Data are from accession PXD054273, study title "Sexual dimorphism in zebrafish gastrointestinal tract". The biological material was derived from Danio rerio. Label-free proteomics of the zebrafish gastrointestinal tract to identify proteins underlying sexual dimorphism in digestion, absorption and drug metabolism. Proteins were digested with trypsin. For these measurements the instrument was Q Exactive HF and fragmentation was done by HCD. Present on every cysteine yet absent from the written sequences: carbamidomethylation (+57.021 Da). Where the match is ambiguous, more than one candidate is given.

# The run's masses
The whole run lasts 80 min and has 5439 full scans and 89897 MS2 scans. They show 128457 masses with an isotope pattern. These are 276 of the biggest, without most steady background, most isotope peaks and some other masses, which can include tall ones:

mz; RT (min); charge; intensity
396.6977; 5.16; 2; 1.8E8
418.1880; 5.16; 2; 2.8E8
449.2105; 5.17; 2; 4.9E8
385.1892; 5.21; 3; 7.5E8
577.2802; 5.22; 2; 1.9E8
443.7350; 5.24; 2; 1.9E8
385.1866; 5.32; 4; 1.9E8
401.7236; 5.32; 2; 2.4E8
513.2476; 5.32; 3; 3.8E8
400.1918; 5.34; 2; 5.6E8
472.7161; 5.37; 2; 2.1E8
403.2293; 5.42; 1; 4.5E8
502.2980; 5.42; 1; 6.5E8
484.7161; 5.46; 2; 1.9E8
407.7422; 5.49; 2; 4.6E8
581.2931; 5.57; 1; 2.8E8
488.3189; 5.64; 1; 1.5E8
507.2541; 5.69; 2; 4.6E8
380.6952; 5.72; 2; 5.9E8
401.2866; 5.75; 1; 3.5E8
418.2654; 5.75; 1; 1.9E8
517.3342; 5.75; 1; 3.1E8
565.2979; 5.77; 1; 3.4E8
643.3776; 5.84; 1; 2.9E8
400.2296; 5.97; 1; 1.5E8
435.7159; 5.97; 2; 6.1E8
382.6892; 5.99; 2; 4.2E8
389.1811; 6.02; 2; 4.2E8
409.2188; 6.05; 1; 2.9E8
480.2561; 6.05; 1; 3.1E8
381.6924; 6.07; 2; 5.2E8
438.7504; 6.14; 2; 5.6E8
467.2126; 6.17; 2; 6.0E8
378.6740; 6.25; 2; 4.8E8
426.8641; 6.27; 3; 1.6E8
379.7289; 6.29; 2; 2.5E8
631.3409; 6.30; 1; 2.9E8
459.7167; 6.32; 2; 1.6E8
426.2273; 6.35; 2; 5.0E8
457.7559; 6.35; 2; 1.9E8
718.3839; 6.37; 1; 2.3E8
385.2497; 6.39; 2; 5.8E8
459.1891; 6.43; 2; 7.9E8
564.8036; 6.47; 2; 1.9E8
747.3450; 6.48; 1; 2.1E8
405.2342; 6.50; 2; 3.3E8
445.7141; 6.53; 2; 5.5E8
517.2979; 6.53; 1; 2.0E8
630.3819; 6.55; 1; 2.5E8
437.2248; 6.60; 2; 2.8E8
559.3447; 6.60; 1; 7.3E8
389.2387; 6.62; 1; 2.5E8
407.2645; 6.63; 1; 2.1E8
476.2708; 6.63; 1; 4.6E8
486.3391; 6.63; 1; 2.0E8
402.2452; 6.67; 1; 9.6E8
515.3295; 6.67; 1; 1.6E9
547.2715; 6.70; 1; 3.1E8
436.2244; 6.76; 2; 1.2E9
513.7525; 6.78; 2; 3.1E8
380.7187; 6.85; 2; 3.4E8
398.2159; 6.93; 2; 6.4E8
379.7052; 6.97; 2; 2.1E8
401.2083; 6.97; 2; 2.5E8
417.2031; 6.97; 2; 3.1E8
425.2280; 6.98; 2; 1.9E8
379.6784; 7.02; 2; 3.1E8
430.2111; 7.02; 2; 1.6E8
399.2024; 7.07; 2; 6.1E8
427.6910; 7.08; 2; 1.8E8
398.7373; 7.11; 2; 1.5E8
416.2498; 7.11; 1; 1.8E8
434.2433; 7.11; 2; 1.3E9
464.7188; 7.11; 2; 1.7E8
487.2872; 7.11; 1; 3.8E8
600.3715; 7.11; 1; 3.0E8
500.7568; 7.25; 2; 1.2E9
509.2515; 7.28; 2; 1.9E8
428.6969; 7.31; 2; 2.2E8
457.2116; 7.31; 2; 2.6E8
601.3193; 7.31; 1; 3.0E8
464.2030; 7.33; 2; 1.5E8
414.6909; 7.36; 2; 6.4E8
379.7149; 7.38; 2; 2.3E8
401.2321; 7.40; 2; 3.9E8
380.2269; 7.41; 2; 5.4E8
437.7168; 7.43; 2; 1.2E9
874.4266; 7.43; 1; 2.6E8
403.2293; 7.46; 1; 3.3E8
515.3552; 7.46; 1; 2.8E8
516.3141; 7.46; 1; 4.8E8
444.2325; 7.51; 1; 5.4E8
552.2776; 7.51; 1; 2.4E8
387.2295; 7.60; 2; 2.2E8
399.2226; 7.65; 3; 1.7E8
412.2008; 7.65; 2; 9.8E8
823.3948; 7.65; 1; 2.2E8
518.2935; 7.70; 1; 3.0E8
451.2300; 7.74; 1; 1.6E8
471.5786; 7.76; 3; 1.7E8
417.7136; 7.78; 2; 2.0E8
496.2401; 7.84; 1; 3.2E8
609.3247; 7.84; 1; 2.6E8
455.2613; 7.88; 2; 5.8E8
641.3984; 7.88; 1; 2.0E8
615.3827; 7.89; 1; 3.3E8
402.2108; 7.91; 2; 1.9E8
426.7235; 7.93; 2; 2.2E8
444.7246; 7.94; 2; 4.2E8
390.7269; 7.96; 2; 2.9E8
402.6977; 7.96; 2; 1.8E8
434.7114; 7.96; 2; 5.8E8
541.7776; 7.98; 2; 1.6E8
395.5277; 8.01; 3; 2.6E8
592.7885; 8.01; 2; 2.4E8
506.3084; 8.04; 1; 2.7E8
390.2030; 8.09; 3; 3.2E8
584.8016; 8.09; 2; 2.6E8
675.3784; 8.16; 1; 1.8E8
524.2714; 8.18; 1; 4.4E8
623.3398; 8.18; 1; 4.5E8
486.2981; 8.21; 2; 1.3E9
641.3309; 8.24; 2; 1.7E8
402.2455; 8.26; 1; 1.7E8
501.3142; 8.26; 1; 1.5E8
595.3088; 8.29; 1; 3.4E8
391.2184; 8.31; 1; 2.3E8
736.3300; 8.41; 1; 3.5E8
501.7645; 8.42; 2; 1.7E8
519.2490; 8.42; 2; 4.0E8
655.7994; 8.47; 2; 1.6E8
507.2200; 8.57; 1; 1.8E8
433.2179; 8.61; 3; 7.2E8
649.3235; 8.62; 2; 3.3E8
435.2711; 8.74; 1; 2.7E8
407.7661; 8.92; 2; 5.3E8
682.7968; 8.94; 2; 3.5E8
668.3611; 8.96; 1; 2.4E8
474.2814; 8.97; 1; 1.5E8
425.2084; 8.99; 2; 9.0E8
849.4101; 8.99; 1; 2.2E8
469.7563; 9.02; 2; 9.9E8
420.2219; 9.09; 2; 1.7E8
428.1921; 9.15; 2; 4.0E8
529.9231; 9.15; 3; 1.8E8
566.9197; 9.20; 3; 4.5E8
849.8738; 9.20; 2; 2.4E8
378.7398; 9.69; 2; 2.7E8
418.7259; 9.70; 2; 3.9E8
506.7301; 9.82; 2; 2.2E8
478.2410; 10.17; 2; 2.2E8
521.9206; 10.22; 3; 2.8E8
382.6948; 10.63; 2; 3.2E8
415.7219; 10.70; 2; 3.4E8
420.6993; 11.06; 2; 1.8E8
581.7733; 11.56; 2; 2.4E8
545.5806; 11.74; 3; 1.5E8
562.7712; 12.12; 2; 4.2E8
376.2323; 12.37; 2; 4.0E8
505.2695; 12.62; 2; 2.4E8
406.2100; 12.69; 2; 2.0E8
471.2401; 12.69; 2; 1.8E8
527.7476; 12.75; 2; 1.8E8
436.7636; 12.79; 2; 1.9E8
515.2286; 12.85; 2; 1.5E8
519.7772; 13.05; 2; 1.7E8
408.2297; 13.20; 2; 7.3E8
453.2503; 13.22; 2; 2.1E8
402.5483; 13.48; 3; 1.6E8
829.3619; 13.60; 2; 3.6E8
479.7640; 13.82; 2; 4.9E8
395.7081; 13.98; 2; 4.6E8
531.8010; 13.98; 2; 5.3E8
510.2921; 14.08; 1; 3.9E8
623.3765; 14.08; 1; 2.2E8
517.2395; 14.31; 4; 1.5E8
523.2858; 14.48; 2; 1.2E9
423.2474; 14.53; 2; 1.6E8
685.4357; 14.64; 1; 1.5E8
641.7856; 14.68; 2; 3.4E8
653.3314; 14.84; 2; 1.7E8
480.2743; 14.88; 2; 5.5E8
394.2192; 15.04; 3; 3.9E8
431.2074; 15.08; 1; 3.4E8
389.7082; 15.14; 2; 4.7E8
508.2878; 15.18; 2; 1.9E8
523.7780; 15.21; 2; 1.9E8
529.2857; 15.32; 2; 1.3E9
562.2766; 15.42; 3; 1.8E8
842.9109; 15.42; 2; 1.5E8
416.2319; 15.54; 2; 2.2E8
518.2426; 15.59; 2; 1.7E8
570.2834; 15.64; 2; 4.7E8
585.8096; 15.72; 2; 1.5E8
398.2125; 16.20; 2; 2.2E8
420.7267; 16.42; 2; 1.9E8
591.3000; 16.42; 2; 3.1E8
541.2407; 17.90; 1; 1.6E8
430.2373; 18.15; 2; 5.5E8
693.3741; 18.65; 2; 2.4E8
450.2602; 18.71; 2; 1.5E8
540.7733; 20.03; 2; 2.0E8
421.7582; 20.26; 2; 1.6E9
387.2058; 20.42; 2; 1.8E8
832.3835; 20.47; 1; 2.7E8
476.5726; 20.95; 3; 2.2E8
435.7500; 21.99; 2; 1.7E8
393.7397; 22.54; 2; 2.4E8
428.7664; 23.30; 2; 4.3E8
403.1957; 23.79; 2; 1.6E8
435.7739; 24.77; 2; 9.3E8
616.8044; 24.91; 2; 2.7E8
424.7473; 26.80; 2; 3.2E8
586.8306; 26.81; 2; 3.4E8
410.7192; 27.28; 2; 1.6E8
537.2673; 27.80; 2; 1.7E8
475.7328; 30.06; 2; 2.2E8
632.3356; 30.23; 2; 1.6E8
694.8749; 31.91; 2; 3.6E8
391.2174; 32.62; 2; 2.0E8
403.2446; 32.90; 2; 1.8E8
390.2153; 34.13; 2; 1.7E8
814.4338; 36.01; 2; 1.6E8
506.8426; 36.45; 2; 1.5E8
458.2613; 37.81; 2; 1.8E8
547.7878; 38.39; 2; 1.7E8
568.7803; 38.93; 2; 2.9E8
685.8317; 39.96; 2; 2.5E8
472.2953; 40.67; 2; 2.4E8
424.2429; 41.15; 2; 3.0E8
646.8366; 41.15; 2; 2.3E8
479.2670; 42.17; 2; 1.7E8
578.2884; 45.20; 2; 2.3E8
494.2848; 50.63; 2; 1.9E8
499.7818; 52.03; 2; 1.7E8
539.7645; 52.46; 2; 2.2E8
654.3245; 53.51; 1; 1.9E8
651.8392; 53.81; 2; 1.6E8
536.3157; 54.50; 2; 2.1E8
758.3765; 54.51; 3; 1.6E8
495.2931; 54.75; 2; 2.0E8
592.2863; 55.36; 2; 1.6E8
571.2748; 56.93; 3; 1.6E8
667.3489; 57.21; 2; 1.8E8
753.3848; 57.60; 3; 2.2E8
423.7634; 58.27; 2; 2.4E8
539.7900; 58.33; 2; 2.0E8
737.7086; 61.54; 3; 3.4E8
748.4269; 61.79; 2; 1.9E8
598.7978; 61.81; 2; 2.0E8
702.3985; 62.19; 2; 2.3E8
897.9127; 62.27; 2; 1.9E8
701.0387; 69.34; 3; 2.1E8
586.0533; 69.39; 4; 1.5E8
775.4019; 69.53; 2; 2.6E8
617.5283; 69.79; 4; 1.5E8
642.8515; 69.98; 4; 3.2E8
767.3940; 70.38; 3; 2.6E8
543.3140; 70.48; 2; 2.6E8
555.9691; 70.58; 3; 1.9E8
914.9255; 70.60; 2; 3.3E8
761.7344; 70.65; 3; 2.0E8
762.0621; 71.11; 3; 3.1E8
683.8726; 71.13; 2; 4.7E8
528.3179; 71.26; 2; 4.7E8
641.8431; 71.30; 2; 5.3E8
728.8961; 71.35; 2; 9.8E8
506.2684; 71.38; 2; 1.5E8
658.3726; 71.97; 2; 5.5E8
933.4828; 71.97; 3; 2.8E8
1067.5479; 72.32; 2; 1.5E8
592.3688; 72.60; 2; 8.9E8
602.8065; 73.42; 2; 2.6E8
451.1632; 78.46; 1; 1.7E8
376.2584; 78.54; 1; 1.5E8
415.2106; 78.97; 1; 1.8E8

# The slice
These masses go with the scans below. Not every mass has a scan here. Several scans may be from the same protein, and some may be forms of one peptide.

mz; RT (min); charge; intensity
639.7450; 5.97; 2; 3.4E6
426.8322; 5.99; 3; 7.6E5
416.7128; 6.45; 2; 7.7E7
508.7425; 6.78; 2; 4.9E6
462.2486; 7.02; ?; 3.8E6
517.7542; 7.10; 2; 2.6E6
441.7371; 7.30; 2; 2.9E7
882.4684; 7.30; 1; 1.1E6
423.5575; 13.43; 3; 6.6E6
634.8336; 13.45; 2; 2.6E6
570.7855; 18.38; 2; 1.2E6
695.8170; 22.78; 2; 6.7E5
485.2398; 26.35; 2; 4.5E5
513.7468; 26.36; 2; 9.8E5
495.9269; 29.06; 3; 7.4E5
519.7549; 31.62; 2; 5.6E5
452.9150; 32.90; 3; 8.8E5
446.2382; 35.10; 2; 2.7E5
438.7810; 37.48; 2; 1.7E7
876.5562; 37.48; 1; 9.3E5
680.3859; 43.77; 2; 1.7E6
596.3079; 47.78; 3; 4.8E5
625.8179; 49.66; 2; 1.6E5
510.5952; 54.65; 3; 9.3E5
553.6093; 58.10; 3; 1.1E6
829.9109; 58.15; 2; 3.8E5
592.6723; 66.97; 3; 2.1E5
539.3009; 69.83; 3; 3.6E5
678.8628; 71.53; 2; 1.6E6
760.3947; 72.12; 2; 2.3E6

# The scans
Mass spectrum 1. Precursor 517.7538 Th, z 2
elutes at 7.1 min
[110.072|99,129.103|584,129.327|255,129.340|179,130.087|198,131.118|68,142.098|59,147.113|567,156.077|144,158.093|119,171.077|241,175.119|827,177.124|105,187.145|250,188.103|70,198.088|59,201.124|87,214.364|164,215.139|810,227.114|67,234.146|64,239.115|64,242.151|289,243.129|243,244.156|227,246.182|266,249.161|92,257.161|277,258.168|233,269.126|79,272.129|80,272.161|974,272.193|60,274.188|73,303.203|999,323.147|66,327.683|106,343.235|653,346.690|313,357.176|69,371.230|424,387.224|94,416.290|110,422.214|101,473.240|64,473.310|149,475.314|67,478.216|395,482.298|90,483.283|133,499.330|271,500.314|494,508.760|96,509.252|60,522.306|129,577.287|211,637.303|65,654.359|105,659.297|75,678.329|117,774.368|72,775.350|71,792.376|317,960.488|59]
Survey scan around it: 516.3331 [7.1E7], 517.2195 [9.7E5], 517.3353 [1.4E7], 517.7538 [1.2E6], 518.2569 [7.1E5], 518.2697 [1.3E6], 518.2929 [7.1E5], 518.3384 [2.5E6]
Peak labels:
156.077 → y1 +H
227.114 → y2 +A
478.216 → y5 +GGH
577.287 → y6 +V
678.329 → y7 +T
792.376 → y8 +N
357.176 → b3 +LEN
774.368 → y8-H2O
775.350 → y8-NH3
215.139 → a2
110.072 → imm H
Plausible peptides:
1. LENTVGGHAH	0.95

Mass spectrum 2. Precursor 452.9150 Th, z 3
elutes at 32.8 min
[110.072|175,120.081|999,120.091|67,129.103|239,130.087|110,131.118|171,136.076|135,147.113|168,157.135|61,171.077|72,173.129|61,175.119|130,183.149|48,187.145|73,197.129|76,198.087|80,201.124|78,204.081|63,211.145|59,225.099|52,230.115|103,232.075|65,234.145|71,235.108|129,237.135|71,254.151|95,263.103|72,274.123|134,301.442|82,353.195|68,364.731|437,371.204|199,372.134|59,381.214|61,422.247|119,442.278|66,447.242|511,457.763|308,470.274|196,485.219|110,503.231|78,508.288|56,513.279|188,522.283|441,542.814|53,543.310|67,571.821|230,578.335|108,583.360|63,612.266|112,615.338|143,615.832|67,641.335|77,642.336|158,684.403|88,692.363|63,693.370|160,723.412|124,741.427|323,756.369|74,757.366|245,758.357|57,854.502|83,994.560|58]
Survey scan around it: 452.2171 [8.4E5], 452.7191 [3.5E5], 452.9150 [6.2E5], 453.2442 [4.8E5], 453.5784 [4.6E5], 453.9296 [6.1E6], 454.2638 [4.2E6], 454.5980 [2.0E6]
Peak labels:
147.113 → y1 +K
234.145 → y2 +S
371.204 → y3 +H
470.274 → y4 +V
583.360 → y5 +I
684.403 → y6 +T
741.427 → y7 +G
274.123 → b2 +LC
503.231 → b5 +AGT
129.103 → y1-H2O
130.087 → y1-NH3
353.195 → y3-H2O
723.412 → y7-H2O
485.219 → b5-H2O
756.369 → b8-H2O
447.242 → precursor-NH3^3
230.115 → internal-AGT
110.072 → imm H
Plausible peptides:
1. LCAGTIGTIVHSK	0.99

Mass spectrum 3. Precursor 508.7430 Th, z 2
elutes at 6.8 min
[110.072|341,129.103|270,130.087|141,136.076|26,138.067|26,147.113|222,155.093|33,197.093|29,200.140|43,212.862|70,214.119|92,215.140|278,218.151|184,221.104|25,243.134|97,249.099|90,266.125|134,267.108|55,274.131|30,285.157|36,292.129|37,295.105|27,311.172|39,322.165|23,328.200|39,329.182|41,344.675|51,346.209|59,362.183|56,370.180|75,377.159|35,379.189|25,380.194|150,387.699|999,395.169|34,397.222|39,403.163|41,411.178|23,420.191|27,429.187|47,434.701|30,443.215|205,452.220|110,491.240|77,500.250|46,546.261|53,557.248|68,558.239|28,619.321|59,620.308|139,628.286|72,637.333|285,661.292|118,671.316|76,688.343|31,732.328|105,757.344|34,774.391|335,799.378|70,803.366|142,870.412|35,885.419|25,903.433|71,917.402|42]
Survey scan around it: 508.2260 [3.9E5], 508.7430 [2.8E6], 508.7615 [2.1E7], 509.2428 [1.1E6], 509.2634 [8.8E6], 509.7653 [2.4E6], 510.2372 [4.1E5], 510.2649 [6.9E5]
Peak labels:
546.261 → y4
661.292 → y5 +D
732.328 → y6 +A
803.366 → y7 +A
917.402 → y8 +N
214.119 → b2 +VN
285.157 → b3 +A
197.093 → b2-NH3
Plausible peptides:
1. VNAADENQR	0.90
Likely interfering peptide: LEHQYQAK [z=2] - y1 147.113, y2 218.151, b2 243.134, y3 346.209, b3 380.194, y5 637.333, b5 671.316, y6 774.391, b6 799.378, b7 870.412, y7 903.433

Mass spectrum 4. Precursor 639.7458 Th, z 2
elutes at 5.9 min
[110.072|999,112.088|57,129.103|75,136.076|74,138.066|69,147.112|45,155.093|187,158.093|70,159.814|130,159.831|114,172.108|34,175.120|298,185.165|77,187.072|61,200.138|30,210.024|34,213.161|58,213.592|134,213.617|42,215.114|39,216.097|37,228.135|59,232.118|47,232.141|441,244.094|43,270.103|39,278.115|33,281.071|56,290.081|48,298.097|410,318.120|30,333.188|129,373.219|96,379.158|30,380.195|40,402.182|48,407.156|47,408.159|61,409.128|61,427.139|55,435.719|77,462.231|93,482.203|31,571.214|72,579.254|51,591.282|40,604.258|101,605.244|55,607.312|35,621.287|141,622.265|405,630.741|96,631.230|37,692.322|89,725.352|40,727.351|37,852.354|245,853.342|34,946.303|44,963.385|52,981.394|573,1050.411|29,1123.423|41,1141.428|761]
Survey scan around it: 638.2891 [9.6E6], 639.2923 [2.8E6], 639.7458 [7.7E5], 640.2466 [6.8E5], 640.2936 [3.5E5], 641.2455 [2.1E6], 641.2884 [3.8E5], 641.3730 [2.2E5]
Peak labels:
175.120 → y1 +R
333.188 → y3 +GT
462.231 → y4 +E
692.322 → y6 +TE
852.354 → y7 +C
981.394 → y8 +E
1141.428 → y9 +C
571.214 → y9^2
298.097 → b2 +HC
427.139 → b3 +E
409.128 → b6^2 +CTE
946.303 → b7 +E
158.093 → y1-NH3
963.385 → y8-H2O
1123.423 → y9-H2O
270.103 → a2
630.741 → precursor-H2O^2
631.230 → precursor-NH3^2
187.072 → internal-EG
290.081 → internal-CE
110.072 → imm H
112.088 → imm R-NH3
Plausible peptides:
1. HCECTEEGTR	0.99

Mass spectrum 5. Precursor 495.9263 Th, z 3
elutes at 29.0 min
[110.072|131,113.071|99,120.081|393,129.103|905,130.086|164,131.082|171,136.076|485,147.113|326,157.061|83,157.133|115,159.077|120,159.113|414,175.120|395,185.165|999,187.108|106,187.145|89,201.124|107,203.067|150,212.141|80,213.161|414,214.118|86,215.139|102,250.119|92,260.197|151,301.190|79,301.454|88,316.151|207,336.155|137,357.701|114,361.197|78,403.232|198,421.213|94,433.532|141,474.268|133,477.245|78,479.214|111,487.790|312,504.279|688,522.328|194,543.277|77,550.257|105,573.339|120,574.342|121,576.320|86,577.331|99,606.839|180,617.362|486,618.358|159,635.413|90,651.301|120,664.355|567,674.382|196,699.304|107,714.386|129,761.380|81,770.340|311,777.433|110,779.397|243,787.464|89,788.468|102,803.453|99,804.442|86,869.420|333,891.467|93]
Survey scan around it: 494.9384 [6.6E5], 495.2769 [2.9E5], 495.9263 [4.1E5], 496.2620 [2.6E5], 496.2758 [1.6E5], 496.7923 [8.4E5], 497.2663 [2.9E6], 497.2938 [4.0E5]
Peak labels:
175.120 → y1 +R
403.232 → y3 +LD
504.279 → y4 +T
617.362 → y5 +I
787.464 → y7 +AV
606.839 → y11^2
664.355 → y12^2 +D
159.077 → b2 +GT
699.304 → b7
770.340 → b8 +A
869.420 → b9 +V
131.082 → a2
Plausible peptides:
1. GTDGRPDAVITLDR	0.99

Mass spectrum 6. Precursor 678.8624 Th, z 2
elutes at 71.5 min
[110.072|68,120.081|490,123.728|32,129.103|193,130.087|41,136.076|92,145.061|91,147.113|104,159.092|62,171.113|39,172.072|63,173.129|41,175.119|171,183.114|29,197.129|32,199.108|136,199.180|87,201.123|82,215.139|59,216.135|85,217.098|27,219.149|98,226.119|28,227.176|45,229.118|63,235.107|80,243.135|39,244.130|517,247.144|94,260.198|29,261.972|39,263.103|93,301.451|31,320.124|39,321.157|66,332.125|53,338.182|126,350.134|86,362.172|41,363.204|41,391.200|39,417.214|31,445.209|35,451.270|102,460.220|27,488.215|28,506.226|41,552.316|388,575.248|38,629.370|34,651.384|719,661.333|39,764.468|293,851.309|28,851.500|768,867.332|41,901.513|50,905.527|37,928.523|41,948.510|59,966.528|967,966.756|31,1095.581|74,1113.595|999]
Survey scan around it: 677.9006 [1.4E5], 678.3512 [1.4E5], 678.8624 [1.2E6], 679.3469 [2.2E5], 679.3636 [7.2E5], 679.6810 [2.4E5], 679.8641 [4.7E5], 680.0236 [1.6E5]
Peak labels:
175.119 → y1 +R
338.182 → y2 +Y
451.270 → y3 +I
552.316 → y4 +T
651.384 → y5 +V
764.468 → y6 +I
851.500 → y7 +S
966.528 → y8 +D
1113.595 → y9 +F
145.061 → b2 +SG
244.130 → b3 +V
391.200 → b4 +F
506.226 → b5 +D
321.157 → y2-NH3
948.510 → y8-H2O
1095.581 → y9-H2O
226.119 → b3-H2O
488.215 → b5-H2O
575.248 → b6-H2O
216.135 → a3
363.204 → a4
173.129 → internal-SI-CO
183.114 → internal-SI-H2O
197.129 → internal-TI-H2O
201.123 → internal-SI
215.139 → internal-TI
219.149 → internal-VF-CO
235.107 → internal-FD-CO
247.144 → internal-VF
263.103 → internal-FD
332.125 → internal-FDS-H2O
350.134 → internal-FDS
362.172 → internal-VFD
120.081 → imm F
136.076 → imm Y
Plausible peptides:
1. SGVFDSIVTIYR	0.99

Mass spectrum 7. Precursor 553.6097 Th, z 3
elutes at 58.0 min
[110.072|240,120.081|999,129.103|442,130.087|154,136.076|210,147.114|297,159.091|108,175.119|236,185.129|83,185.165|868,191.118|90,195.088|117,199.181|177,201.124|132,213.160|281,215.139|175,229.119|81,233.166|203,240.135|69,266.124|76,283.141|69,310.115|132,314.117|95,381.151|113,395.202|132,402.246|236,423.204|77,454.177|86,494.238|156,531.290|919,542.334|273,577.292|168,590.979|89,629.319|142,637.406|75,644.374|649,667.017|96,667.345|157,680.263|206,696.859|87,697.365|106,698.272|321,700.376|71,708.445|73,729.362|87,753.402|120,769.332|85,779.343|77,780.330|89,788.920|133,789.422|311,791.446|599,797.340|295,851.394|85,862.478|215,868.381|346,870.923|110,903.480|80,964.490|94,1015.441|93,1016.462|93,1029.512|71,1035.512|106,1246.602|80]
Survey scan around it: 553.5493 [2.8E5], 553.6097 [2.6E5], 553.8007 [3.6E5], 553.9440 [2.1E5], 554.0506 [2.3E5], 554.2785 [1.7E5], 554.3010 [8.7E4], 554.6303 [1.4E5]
Peak labels:
175.119 → y1 +R
402.246 → y3 +NL
531.290 → y4 +E
644.374 → y5 +I
791.446 → y6 +F
862.478 → y7 +A
381.151 → b3 +ENH
698.272 → b6 +TSE
797.340 → b7 +V
868.381 → b8 +A
1015.441 → b9 +F
680.263 → b6-H2O
779.343 → b7-H2O
201.124 → internal-EV-CO
229.119 → internal-EV
110.072 → imm H
120.081 → imm F
Plausible peptides:
1. ENHTSEVAFIENLR	0.99

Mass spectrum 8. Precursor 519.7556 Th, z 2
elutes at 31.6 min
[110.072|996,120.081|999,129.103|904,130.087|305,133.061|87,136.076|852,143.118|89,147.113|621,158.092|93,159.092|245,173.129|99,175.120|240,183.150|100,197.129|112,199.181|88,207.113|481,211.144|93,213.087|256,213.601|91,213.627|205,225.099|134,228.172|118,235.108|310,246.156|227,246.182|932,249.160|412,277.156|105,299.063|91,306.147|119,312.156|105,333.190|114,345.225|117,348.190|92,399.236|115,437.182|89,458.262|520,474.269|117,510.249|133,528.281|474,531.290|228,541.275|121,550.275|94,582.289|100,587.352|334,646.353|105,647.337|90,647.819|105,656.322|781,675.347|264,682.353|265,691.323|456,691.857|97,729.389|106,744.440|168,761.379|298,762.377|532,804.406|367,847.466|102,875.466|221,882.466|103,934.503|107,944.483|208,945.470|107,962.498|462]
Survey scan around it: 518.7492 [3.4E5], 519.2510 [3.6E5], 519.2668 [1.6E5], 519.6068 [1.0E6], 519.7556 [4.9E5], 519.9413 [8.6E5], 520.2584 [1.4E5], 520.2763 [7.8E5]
Peak labels:
175.120 → y1 +R
246.156 → y2 +A
474.269 → y4 +LD
531.290 → y5 +G
691.323 → y6 +C
804.406 → y7 +L
235.108 → b2 +AY
348.190 → b3 +L
158.092 → y1-NH3
207.113 → a2
136.076 → imm Y
Plausible peptides:
1. AYLCGLDAR	0.90

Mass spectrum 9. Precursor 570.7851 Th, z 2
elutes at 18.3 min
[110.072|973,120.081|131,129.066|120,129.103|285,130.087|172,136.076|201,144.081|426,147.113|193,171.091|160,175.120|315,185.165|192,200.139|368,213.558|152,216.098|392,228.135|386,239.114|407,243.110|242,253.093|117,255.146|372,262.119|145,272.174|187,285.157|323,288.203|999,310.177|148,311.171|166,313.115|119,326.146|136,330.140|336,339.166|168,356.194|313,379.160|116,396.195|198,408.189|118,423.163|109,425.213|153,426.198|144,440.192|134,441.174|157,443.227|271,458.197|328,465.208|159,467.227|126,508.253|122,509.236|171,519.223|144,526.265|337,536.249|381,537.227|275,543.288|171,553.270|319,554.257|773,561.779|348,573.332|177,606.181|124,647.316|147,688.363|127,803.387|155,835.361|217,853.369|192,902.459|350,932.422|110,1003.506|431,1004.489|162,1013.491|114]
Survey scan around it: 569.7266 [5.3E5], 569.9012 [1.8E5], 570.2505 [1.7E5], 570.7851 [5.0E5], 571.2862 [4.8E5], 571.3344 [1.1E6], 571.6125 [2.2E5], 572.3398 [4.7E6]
Peak labels:
175.120 → y1 +R
288.203 → y2 +I
573.332 → y5 +GLD
688.363 → y6 +D
803.387 → y7 +D
902.459 → y8 +V
1003.506 → y9 +T
239.114 → b2 +HT
853.369 → b8
835.361 → b8-H2O
561.779 → precursor-H2O^2
110.072 → imm H
Plausible peptides:
1. HTVDDGLDIR	0.99

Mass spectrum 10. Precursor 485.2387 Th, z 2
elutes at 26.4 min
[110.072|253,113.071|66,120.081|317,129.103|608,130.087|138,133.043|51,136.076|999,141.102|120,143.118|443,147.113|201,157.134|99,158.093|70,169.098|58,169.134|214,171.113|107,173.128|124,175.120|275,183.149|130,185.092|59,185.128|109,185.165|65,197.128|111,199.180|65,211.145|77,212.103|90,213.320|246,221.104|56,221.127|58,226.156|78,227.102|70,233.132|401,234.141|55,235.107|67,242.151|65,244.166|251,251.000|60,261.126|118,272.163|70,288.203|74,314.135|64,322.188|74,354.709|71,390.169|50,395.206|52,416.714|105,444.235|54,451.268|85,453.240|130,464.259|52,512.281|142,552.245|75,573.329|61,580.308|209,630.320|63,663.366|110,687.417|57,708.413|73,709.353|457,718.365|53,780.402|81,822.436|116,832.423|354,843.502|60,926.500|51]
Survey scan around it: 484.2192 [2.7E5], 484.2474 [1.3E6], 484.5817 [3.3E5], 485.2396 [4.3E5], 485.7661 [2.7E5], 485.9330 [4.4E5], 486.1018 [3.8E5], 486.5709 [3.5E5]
Peak labels:
175.120 → y1 +R
288.203 → y2 +I
451.268 → y3 +Y
580.308 → y4 +E
709.353 → y5 +E
822.436 → y6 +L
261.126 → b2 +M(+15.99)L
390.169 → b3 +E
158.093 → y1-NH3
197.128 → b2-CH4SO
233.132 → a2
453.240 → precursor-CH4SO^2
136.076 → imm Y
Plausible peptides:
1. M(+15.99)LEEYIR	0.99

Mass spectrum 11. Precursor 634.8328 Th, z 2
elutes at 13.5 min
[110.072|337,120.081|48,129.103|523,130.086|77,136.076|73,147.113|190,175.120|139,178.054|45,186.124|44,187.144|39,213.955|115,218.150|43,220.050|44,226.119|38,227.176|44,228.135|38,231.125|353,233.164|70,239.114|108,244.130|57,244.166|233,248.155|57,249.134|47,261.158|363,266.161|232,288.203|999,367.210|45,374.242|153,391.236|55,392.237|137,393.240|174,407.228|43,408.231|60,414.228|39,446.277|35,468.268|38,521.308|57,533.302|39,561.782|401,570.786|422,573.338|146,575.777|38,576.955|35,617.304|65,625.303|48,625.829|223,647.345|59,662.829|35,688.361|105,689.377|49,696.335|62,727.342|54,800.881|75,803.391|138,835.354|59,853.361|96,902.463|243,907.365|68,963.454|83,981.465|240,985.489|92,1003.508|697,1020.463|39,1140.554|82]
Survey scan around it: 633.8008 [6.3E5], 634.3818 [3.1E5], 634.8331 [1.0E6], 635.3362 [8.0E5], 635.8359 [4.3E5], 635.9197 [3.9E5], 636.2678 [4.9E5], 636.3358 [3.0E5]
Relative to scan 9, the neutral mass is about 128.10 Da heavier. Shared peaks include that scan's y1, y2, y5, y6, y7, y8 and y9. Shifted by that mass: scan 9's b2 to 367.210 (b3 here), b8 to 981.465 (b9 here).
Peak labels:
175.120 → y1 +R
288.203 → y2 +I
573.338 → y5 +GLD
688.361 → y6 +D
803.391 → y7 +D
902.463 → y8 +V
1003.508 → y9 +T
1140.554 → y10 +H
570.786 → y10^2
266.161 → b2 +KH
367.210 → b3 +T
696.335 → b6 +VDD
981.465 → b9 +GLD
985.489 → y9-H2O
561.782 → y10-H2O^2
248.155 → b2-H2O
249.134 → b2-NH3
963.454 → b9-H2O
625.829 → precursor-H2O^2
239.114 → internal-HT
110.072 → imm H
Plausible peptides:
1. KHTVDDGLDIR	0.99

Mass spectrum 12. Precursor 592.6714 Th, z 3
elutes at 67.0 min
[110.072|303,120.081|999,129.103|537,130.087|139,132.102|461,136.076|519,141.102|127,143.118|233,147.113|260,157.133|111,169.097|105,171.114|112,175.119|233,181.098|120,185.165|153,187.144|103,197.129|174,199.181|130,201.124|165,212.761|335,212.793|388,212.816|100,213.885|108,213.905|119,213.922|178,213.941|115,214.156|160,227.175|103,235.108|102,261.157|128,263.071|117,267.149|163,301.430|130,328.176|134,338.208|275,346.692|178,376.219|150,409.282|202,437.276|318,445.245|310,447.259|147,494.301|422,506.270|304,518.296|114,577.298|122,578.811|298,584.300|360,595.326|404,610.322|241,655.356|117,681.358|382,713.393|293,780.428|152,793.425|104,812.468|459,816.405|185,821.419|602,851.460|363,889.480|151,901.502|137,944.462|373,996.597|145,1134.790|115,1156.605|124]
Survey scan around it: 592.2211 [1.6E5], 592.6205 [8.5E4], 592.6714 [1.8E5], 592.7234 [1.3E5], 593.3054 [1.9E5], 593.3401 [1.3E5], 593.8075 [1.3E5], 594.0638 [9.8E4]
Peak labels:
147.113 → y1 +K
376.219 → y3 +TQ
447.259 → y4 +A
610.322 → y5 +Y
681.358 → y6 +A
780.428 → y7 +V
851.460 → y8 +A
713.393 → b7
812.468 → b8 +V
996.597 → b10 +LA
129.103 → y1-H2O
130.087 → y1-NH3
136.076 → imm Y
Plausible peptides:
1. KNVSLGNVLAVAYATQK	0.99

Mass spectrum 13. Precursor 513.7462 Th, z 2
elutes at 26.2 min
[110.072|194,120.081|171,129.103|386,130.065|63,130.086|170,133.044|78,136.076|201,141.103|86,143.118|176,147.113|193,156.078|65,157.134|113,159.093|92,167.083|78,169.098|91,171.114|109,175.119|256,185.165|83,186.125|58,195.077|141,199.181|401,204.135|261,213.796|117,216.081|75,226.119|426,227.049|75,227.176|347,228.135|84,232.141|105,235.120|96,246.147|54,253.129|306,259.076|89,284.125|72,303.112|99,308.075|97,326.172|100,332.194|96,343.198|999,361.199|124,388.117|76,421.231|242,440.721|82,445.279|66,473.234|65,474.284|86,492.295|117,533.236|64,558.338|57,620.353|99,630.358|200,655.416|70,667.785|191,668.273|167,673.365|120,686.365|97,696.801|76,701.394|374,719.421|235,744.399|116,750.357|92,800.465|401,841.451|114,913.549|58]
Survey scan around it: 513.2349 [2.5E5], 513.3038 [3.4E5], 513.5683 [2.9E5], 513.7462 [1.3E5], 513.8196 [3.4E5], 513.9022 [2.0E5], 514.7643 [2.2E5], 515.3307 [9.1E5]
Peak labels:
175.119 → y1 +R
232.141 → y2 +G
492.295 → y4 +FI
620.353 → y5 +Q
719.421 → y6 +V
308.075 → b2 +CM(+15.99)
474.284 → y4-H2O
133.044 → a1
120.081 → imm F
Plausible peptides:
1. CM(+15.99)VQFIGR	0.90
Likely interfering peptide: LLVAGQIGAGK [z=2] - y1 147.113, y2 204.135, b2 227.176, y4 332.194, y5 445.279, y7 630.358, y8 701.394, y9 800.465, y10 913.549

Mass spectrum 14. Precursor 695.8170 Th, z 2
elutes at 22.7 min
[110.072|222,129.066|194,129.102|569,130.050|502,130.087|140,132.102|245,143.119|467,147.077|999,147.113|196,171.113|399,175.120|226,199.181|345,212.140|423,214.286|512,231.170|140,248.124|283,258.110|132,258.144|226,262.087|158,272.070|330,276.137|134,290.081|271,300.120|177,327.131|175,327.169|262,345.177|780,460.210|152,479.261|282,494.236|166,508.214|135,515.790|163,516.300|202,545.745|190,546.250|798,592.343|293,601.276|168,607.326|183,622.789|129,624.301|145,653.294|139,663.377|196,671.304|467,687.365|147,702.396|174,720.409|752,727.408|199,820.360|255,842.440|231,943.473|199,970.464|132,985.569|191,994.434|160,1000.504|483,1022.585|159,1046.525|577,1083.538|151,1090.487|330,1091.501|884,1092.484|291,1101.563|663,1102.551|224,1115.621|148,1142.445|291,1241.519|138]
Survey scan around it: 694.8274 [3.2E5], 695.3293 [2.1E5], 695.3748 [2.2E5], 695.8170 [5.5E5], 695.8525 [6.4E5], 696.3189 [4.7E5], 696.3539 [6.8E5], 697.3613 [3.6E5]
Peak labels:
132.102 → y1 +I
231.170 → y2 +V
727.408 → y7
842.440 → y8 +D
943.473 → y9 +T
1000.504 → y10 +G
1101.563 → y11 +T
290.081 → b2 +EC
1083.538 → y11-H2O
622.789 → y12-NH3^2
272.070 → b2-H2O
1142.445 → b11-H2O
1241.519 → b12-H2O
262.087 → a2
Plausible peptides:
1. ECTGTDGRPDAVI	0.99

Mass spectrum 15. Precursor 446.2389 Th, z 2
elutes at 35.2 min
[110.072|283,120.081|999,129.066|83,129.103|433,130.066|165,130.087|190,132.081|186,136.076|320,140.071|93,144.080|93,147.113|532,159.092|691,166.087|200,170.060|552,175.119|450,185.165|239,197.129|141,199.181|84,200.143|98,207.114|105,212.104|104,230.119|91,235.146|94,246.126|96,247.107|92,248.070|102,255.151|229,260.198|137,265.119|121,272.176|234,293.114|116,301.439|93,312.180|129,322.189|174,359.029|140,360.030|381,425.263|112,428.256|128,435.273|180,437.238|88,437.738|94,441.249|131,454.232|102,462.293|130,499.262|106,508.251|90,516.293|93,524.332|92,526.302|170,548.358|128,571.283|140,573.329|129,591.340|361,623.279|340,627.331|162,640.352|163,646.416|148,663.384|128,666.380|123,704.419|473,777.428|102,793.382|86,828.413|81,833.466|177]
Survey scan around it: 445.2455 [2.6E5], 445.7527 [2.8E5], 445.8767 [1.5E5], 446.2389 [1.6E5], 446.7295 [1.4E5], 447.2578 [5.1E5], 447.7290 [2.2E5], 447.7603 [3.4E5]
Peak labels:
175.119 → y1 +R
322.189 → y2 +F
435.273 → y3 +L
548.358 → y4 +L
663.384 → y5 +D
777.428 → y6 +N
437.238 → precursor-H2O^2
120.081 → imm F
437.738 → precursor-H2O^2 M+1
Plausible peptides:
1. NNDLLFR	0.95

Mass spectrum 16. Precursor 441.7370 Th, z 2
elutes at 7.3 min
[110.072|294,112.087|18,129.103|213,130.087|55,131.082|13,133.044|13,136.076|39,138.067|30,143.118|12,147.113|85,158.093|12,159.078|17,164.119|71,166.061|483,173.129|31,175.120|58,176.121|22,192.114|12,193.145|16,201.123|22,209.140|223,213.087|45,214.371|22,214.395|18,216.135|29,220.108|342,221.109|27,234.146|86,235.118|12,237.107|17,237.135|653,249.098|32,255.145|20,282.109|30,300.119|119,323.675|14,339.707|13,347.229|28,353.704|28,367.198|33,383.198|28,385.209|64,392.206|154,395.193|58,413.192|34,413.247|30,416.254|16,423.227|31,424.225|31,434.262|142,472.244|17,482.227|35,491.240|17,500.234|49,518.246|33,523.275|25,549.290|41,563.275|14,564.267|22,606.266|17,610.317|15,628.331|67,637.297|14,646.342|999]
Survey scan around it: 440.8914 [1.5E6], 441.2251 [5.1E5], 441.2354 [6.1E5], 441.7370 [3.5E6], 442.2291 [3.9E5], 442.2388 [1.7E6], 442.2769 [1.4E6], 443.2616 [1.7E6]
Peak labels:
147.113 → y1 +K
234.146 → y2 +S
347.229 → y3 +L
434.262 → y4 +S
549.290 → y5 +D
646.342 → y6 +P
323.675 → y6^2
392.206 → y7^2 +H
237.135 → b2 +VH
129.103 → y1-H2O
130.087 → y1-NH3
216.135 → y2-H2O
416.254 → y4-H2O
628.331 → y6-H2O
383.198 → y7-H2O^2
209.140 → a2
173.129 → internal-SL-CO
201.123 → internal-SL
213.087 → internal-PD
235.118 → internal-HP
282.109 → internal-PDS-H2O
300.119 → internal-PDS
500.234 → internal-PDSLS
110.072 → imm H
Plausible peptides:
1. VHPDSLSK	0.99

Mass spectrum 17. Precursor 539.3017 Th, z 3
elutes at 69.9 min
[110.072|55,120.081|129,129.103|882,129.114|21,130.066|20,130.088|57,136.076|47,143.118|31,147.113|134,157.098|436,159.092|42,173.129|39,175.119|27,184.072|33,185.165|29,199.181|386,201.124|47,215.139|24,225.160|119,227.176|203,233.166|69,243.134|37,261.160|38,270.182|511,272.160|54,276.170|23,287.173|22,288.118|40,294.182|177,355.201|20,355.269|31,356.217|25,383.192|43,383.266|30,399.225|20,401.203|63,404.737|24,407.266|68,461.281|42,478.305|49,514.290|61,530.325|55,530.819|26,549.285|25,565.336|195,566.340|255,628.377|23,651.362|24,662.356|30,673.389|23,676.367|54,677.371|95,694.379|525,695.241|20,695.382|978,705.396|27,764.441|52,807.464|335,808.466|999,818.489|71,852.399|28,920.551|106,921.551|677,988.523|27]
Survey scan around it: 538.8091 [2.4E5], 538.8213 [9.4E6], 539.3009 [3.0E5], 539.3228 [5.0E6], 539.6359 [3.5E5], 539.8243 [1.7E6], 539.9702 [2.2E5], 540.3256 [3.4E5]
Peak labels:
147.113 → y1 +K
764.441 → y6
988.523 → y8 +SH
651.362 → y11^2 +TVL
628.377 → b7
129.103 → y1-H2O
130.088 → y1-NH3
184.072 → b3-H2O
110.072 → imm H
136.076 → imm Y
Plausible peptides:
1. GSGLTVLSHPLMYIK	0.30

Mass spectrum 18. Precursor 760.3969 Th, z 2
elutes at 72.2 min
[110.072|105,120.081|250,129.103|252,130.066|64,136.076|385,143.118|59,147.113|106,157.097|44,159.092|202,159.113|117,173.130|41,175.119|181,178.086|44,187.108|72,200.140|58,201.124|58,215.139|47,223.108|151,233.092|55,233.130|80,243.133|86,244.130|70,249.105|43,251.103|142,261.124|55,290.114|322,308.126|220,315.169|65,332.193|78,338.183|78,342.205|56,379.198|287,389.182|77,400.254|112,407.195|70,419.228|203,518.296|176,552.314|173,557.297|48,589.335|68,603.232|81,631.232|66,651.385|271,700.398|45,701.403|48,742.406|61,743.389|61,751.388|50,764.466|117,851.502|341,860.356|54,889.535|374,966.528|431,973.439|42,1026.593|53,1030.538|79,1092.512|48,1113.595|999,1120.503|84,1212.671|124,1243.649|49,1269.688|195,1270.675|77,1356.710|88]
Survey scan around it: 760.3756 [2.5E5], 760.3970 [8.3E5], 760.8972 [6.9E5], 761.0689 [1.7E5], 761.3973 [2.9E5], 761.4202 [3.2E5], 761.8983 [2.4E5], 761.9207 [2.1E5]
Relative to scan 6, the neutral mass is about 163.07 Da heavier. Shared peaks include that scan's y1, y2, y4, y5, y6, y7, y8 and y9. Shifted by that mass: that scan's b2 to 308.126 (b3 here), b3 to 407.195 (b4 here).
Peak labels:
175.119 → y1 +R
338.183 → y2 +Y
552.314 → y4 +TI
651.385 → y5 +V
764.466 → y6 +I
851.502 → y7 +S
966.528 → y8 +D
1113.595 → y9 +F
557.297 → y9^2
1212.671 → y10 +V
1269.688 → y11 +G
1356.710 → y12 +S
251.103 → b2 +YS
308.126 → b3 +G
407.195 → b4 +V
233.092 → b2-H2O
290.114 → b3-H2O
389.182 → b4-H2O
223.108 → a2
379.198 → a4
751.388 → precursor-H2O^2
129.103 → internal-GV-CO
157.097 → internal-GV
173.130 → internal-SI-CO
201.124 → internal-SI
215.139 → internal-TI
244.130 → internal-SGV
120.081 → imm F
136.076 → imm Y
Plausible peptides:
1. YSGVFDSIVTIYR	0.99

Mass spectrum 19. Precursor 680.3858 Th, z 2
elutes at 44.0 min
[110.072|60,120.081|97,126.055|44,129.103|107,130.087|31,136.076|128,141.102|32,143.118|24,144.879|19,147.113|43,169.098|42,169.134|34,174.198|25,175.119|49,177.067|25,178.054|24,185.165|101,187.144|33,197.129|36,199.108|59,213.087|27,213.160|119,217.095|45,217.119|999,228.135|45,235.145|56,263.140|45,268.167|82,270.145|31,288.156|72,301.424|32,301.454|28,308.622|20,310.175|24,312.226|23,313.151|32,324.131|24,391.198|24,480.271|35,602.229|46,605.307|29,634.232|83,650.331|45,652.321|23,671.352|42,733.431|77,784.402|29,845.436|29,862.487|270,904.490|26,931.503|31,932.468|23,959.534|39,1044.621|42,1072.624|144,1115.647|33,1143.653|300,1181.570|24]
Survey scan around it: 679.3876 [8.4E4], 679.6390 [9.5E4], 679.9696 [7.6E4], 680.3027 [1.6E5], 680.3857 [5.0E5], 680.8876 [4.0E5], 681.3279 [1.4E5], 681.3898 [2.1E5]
Peak labels:
217.119 → y2 +PT
288.156 → y3 +A
213.160 → b2 +VL
312.226 → b3 +V
733.431 → b7
862.487 → b8 +E
959.534 → b9 +P
480.271 → b9^2
1072.624 → b10 +L
1143.653 → b11 +A
199.108 → y2-H2O
270.145 → y3-H2O
185.165 → a2
1044.621 → a10
141.102 → internal-AP-CO
169.098 → internal-AP
228.135 → internal-VQ
324.131 → internal-GHE
110.072 → imm H
Plausible peptides:
1. VLVQVGHEPLAPT	0.99

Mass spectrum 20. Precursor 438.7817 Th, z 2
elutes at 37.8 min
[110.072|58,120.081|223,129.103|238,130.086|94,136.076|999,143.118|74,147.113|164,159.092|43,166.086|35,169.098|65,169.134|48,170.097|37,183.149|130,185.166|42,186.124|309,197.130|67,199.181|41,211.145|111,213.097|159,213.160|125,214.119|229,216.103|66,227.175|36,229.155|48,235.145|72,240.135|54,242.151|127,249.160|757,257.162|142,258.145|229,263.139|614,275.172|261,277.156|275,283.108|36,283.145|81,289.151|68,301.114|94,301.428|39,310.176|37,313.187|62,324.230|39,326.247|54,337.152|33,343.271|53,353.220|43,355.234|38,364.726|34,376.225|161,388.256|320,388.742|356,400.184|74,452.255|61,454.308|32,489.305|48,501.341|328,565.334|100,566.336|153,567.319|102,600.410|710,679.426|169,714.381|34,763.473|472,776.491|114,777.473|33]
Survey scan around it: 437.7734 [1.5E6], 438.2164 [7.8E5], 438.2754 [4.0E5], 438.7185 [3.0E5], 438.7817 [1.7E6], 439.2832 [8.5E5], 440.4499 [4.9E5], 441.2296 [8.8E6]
Peak labels:
147.113 → y1 +K
275.172 → y2 +Q
388.256 → y3 +L
501.341 → y4 +L
600.410 → y5 +V
763.473 → y6 +Y
277.156 → b2 +IY
376.225 → b3 +V
489.305 → b4 +L
129.103 → y1-H2O
130.086 → y1-NH3
257.162 → y2-H2O
258.145 → y2-NH3
249.160 → a2
185.166 → internal-VL-CO
199.181 → internal-LL-CO
213.160 → internal-VL
227.175 → internal-LL
235.145 → internal-YV-CO
242.151 → internal-LQ
263.139 → internal-YV
326.247 → internal-VLL
355.234 → internal-LLQ
136.076 → imm Y
Plausible peptides:
1. IYVLLQK	0.99

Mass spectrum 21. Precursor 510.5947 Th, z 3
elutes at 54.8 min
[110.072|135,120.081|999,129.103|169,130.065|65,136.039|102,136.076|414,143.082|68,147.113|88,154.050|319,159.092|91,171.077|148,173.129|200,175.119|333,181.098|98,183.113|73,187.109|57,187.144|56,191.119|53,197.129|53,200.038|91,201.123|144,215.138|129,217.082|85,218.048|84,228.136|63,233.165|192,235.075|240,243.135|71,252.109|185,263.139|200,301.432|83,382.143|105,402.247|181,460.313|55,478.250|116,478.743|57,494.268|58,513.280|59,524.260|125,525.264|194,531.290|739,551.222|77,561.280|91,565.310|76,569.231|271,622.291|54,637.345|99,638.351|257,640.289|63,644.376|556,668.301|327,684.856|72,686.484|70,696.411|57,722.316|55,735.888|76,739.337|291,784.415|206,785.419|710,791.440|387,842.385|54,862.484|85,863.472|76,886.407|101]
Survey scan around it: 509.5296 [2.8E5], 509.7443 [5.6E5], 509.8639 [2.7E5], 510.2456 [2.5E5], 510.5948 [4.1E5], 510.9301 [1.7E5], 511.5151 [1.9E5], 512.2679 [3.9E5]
Compared with scan 7, this peptide measures about 129.04 Da lighter. Recurring here: that scan's y1, y3, y4, y5, y6 and y7. Shifted by that mass: that scan's b3 to 252.109 (b2 here), b6 to 569.231 (b5 here), b7 to 668.301 (b6 here), b8 to 739.337 (b7 here), b9 to 886.407 (b8 here).
Peak labels:
175.119 → y1 +R
402.247 → y3 +NL
531.290 → y4 +E
644.376 → y5 +I
791.440 → y6 +F
862.484 → y7 +A
252.109 → b2 +NH
569.231 → b5 +TSE
668.301 → b6 +V
739.337 → b7 +A
886.407 → b8 +F
513.280 → y4-H2O
551.222 → b5-H2O
722.316 → b7-NH3
215.138 → internal-IE-CO
217.082 → internal-SE
228.136 → internal-NL
243.135 → internal-IE
110.072 → imm H
120.081 → imm F
Plausible peptides:
1. NHTSEVAFIENLR	0.99

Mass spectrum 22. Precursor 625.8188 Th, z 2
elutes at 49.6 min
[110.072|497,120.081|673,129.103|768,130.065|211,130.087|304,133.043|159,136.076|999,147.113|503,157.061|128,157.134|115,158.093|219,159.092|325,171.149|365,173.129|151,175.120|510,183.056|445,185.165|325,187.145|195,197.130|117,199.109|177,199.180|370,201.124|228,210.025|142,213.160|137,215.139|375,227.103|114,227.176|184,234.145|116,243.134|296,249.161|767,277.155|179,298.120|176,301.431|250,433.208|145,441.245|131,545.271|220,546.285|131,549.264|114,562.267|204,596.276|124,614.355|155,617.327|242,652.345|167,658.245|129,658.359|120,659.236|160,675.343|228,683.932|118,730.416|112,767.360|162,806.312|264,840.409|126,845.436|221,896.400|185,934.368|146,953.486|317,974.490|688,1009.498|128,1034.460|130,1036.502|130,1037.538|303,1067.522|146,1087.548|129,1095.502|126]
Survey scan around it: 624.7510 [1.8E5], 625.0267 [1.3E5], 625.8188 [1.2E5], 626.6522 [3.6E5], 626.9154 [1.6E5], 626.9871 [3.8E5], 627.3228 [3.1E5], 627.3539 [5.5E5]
Peak labels:
175.120 → y1 +R
433.208 → y3 +EE
546.285 → y4 +I
617.327 → y5 +A
730.416 → y6 +L
845.436 → y7 +D
974.490 → y8 +E
1087.548 → y9 +L
277.155 → b2 +YL
158.093 → y1-NH3
249.161 → a2
136.076 → imm Y
Plausible peptides:
1. YLEDLAIEER	0.99

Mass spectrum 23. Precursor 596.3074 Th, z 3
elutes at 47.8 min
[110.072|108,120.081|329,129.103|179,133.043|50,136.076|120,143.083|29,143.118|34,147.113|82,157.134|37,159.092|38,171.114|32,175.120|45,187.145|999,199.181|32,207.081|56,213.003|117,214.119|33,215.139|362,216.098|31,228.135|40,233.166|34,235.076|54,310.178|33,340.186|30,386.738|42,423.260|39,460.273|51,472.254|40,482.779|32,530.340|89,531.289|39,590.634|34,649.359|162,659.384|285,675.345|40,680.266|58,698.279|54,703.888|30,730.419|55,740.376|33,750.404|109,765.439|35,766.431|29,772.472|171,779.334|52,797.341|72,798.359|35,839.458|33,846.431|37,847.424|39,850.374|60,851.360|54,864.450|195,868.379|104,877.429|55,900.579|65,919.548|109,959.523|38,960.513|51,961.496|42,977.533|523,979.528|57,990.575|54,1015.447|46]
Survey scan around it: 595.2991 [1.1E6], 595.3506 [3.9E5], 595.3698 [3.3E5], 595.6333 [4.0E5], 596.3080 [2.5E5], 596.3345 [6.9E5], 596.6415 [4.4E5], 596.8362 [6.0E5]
Compared with scan 7, the neutral mass is about 128.09 Da heavier. Recurring here: that scan's b6, b7, b8 and b9. Moved by the same mass: scan 7's y3 to 530.340 (y4 here), y4 to 659.384 (y5 here), y5 to 772.472 (y6 here), y6 to 919.548 (y7 here), y7 to 990.575 (y8 here).
Peak labels:
147.113 → y1 +K
530.340 → y4 +NLR
659.384 → y5 +E
772.472 → y6 +I
386.738 → y6^2
919.548 → y7 +F
460.273 → y7^2
990.575 → y8 +A
703.888 → y12^2
698.279 → b6
797.341 → b7 +V
868.379 → b8 +A
1015.447 → b9 +F
129.103 → y1-H2O
680.266 → b6-H2O
779.334 → b7-H2O
850.374 → b8-H2O
851.360 → b8-NH3
216.098 → a2
590.634 → precursor-NH3^3
110.072 → imm H
120.081 → imm F
Plausible peptides:
1. ENHTSEVAFIENLRK	0.99

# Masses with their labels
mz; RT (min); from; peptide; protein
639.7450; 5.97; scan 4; HCECTEEGTR; cand1
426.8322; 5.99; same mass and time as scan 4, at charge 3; HCECTEEGTR; cand1
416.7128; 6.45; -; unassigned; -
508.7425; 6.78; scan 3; VNAADENQR; dpp3
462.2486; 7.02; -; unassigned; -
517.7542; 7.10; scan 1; LENTVGGHAH; myo1cb
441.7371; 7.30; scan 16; VHPDSLSK; cand1
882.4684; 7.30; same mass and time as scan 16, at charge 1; VHPDSLSK; cand1
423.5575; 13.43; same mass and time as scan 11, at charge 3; KHTVDDGLDIR; cand1
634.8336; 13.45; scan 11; KHTVDDGLDIR; cand1
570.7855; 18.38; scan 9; HTVDDGLDIR; cand1
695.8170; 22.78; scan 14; ECTGTDGRPDAVI; dpp3
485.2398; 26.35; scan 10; M(+15.99)LEEYIR; dpp3
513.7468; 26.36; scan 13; CM(+15.99)VQFIGR; mtch2
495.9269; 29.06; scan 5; GTDGRPDAVITLDR; dpp3
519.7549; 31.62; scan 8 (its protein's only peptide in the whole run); AYLCGLDAR; apex1 (rests on one peptide)
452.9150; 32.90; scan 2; LCAGTIGTIVHSK; mtch2
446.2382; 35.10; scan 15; NNDLLFR; myo1cb
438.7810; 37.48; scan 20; IYVLLQK; dpp3
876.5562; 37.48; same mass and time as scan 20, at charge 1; IYVLLQK; dpp3
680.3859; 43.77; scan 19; VLVQVGHEPLAPT; mtch2
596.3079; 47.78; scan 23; ENHTSEVAFIENLRK; myo1cb
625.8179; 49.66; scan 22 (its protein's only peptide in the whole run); YLEDLAIEER; cela1.1 (rests on one peptide)
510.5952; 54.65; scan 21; NHTSEVAFIENLR; myo1cb
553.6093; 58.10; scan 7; ENHTSEVAFIENLR; myo1cb
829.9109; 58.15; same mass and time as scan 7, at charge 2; ENHTSEVAFIENLR; myo1cb
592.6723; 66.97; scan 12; KNVSLGNVLAVAYATQK; dpp3
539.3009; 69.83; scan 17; GSGLTVLSHPLMYIK (only a guess); mtch2, if the peptide is right
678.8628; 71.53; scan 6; SGVFDSIVTIYR; mtch2
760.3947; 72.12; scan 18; YSGVFDSIVTIYR; mtch2

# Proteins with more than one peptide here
- Scans 1, 7, 15, 21 and 23: 5 peptides of Unconventional myosin-Ic (myo1cb, A0A286Y9H2). These scans cover residues 62-76, 519-528 and 568-574 of its 1069 residues.
- Scans 2, 6, 13, 18 and 19: 5 peptides of Mitochondrial carrier homolog 2 (mtch2, Q9PUL9). These scans cover residues 26-38, 78-90, 145-152 and 156-168 of its 300 residues. Scan 17 may belong here too.
- Scans 3, 5, 10, 12, 14 and 20: 6 peptides of Dipeptidyl peptidase 3 (dpp3, Q6DI20). These scans cover residues 59-65, 267-275, 277-283, 405-421 and 591-607 of its 727 residues.
- Scans 4, 9, 11 and 16: 4 peptides of Cullin-associated NEDD8-dissociated protein 1 (cand1, Q802V5). These scans cover residues 722-729, 939-948 and 1072-1082 of its 1230 residues.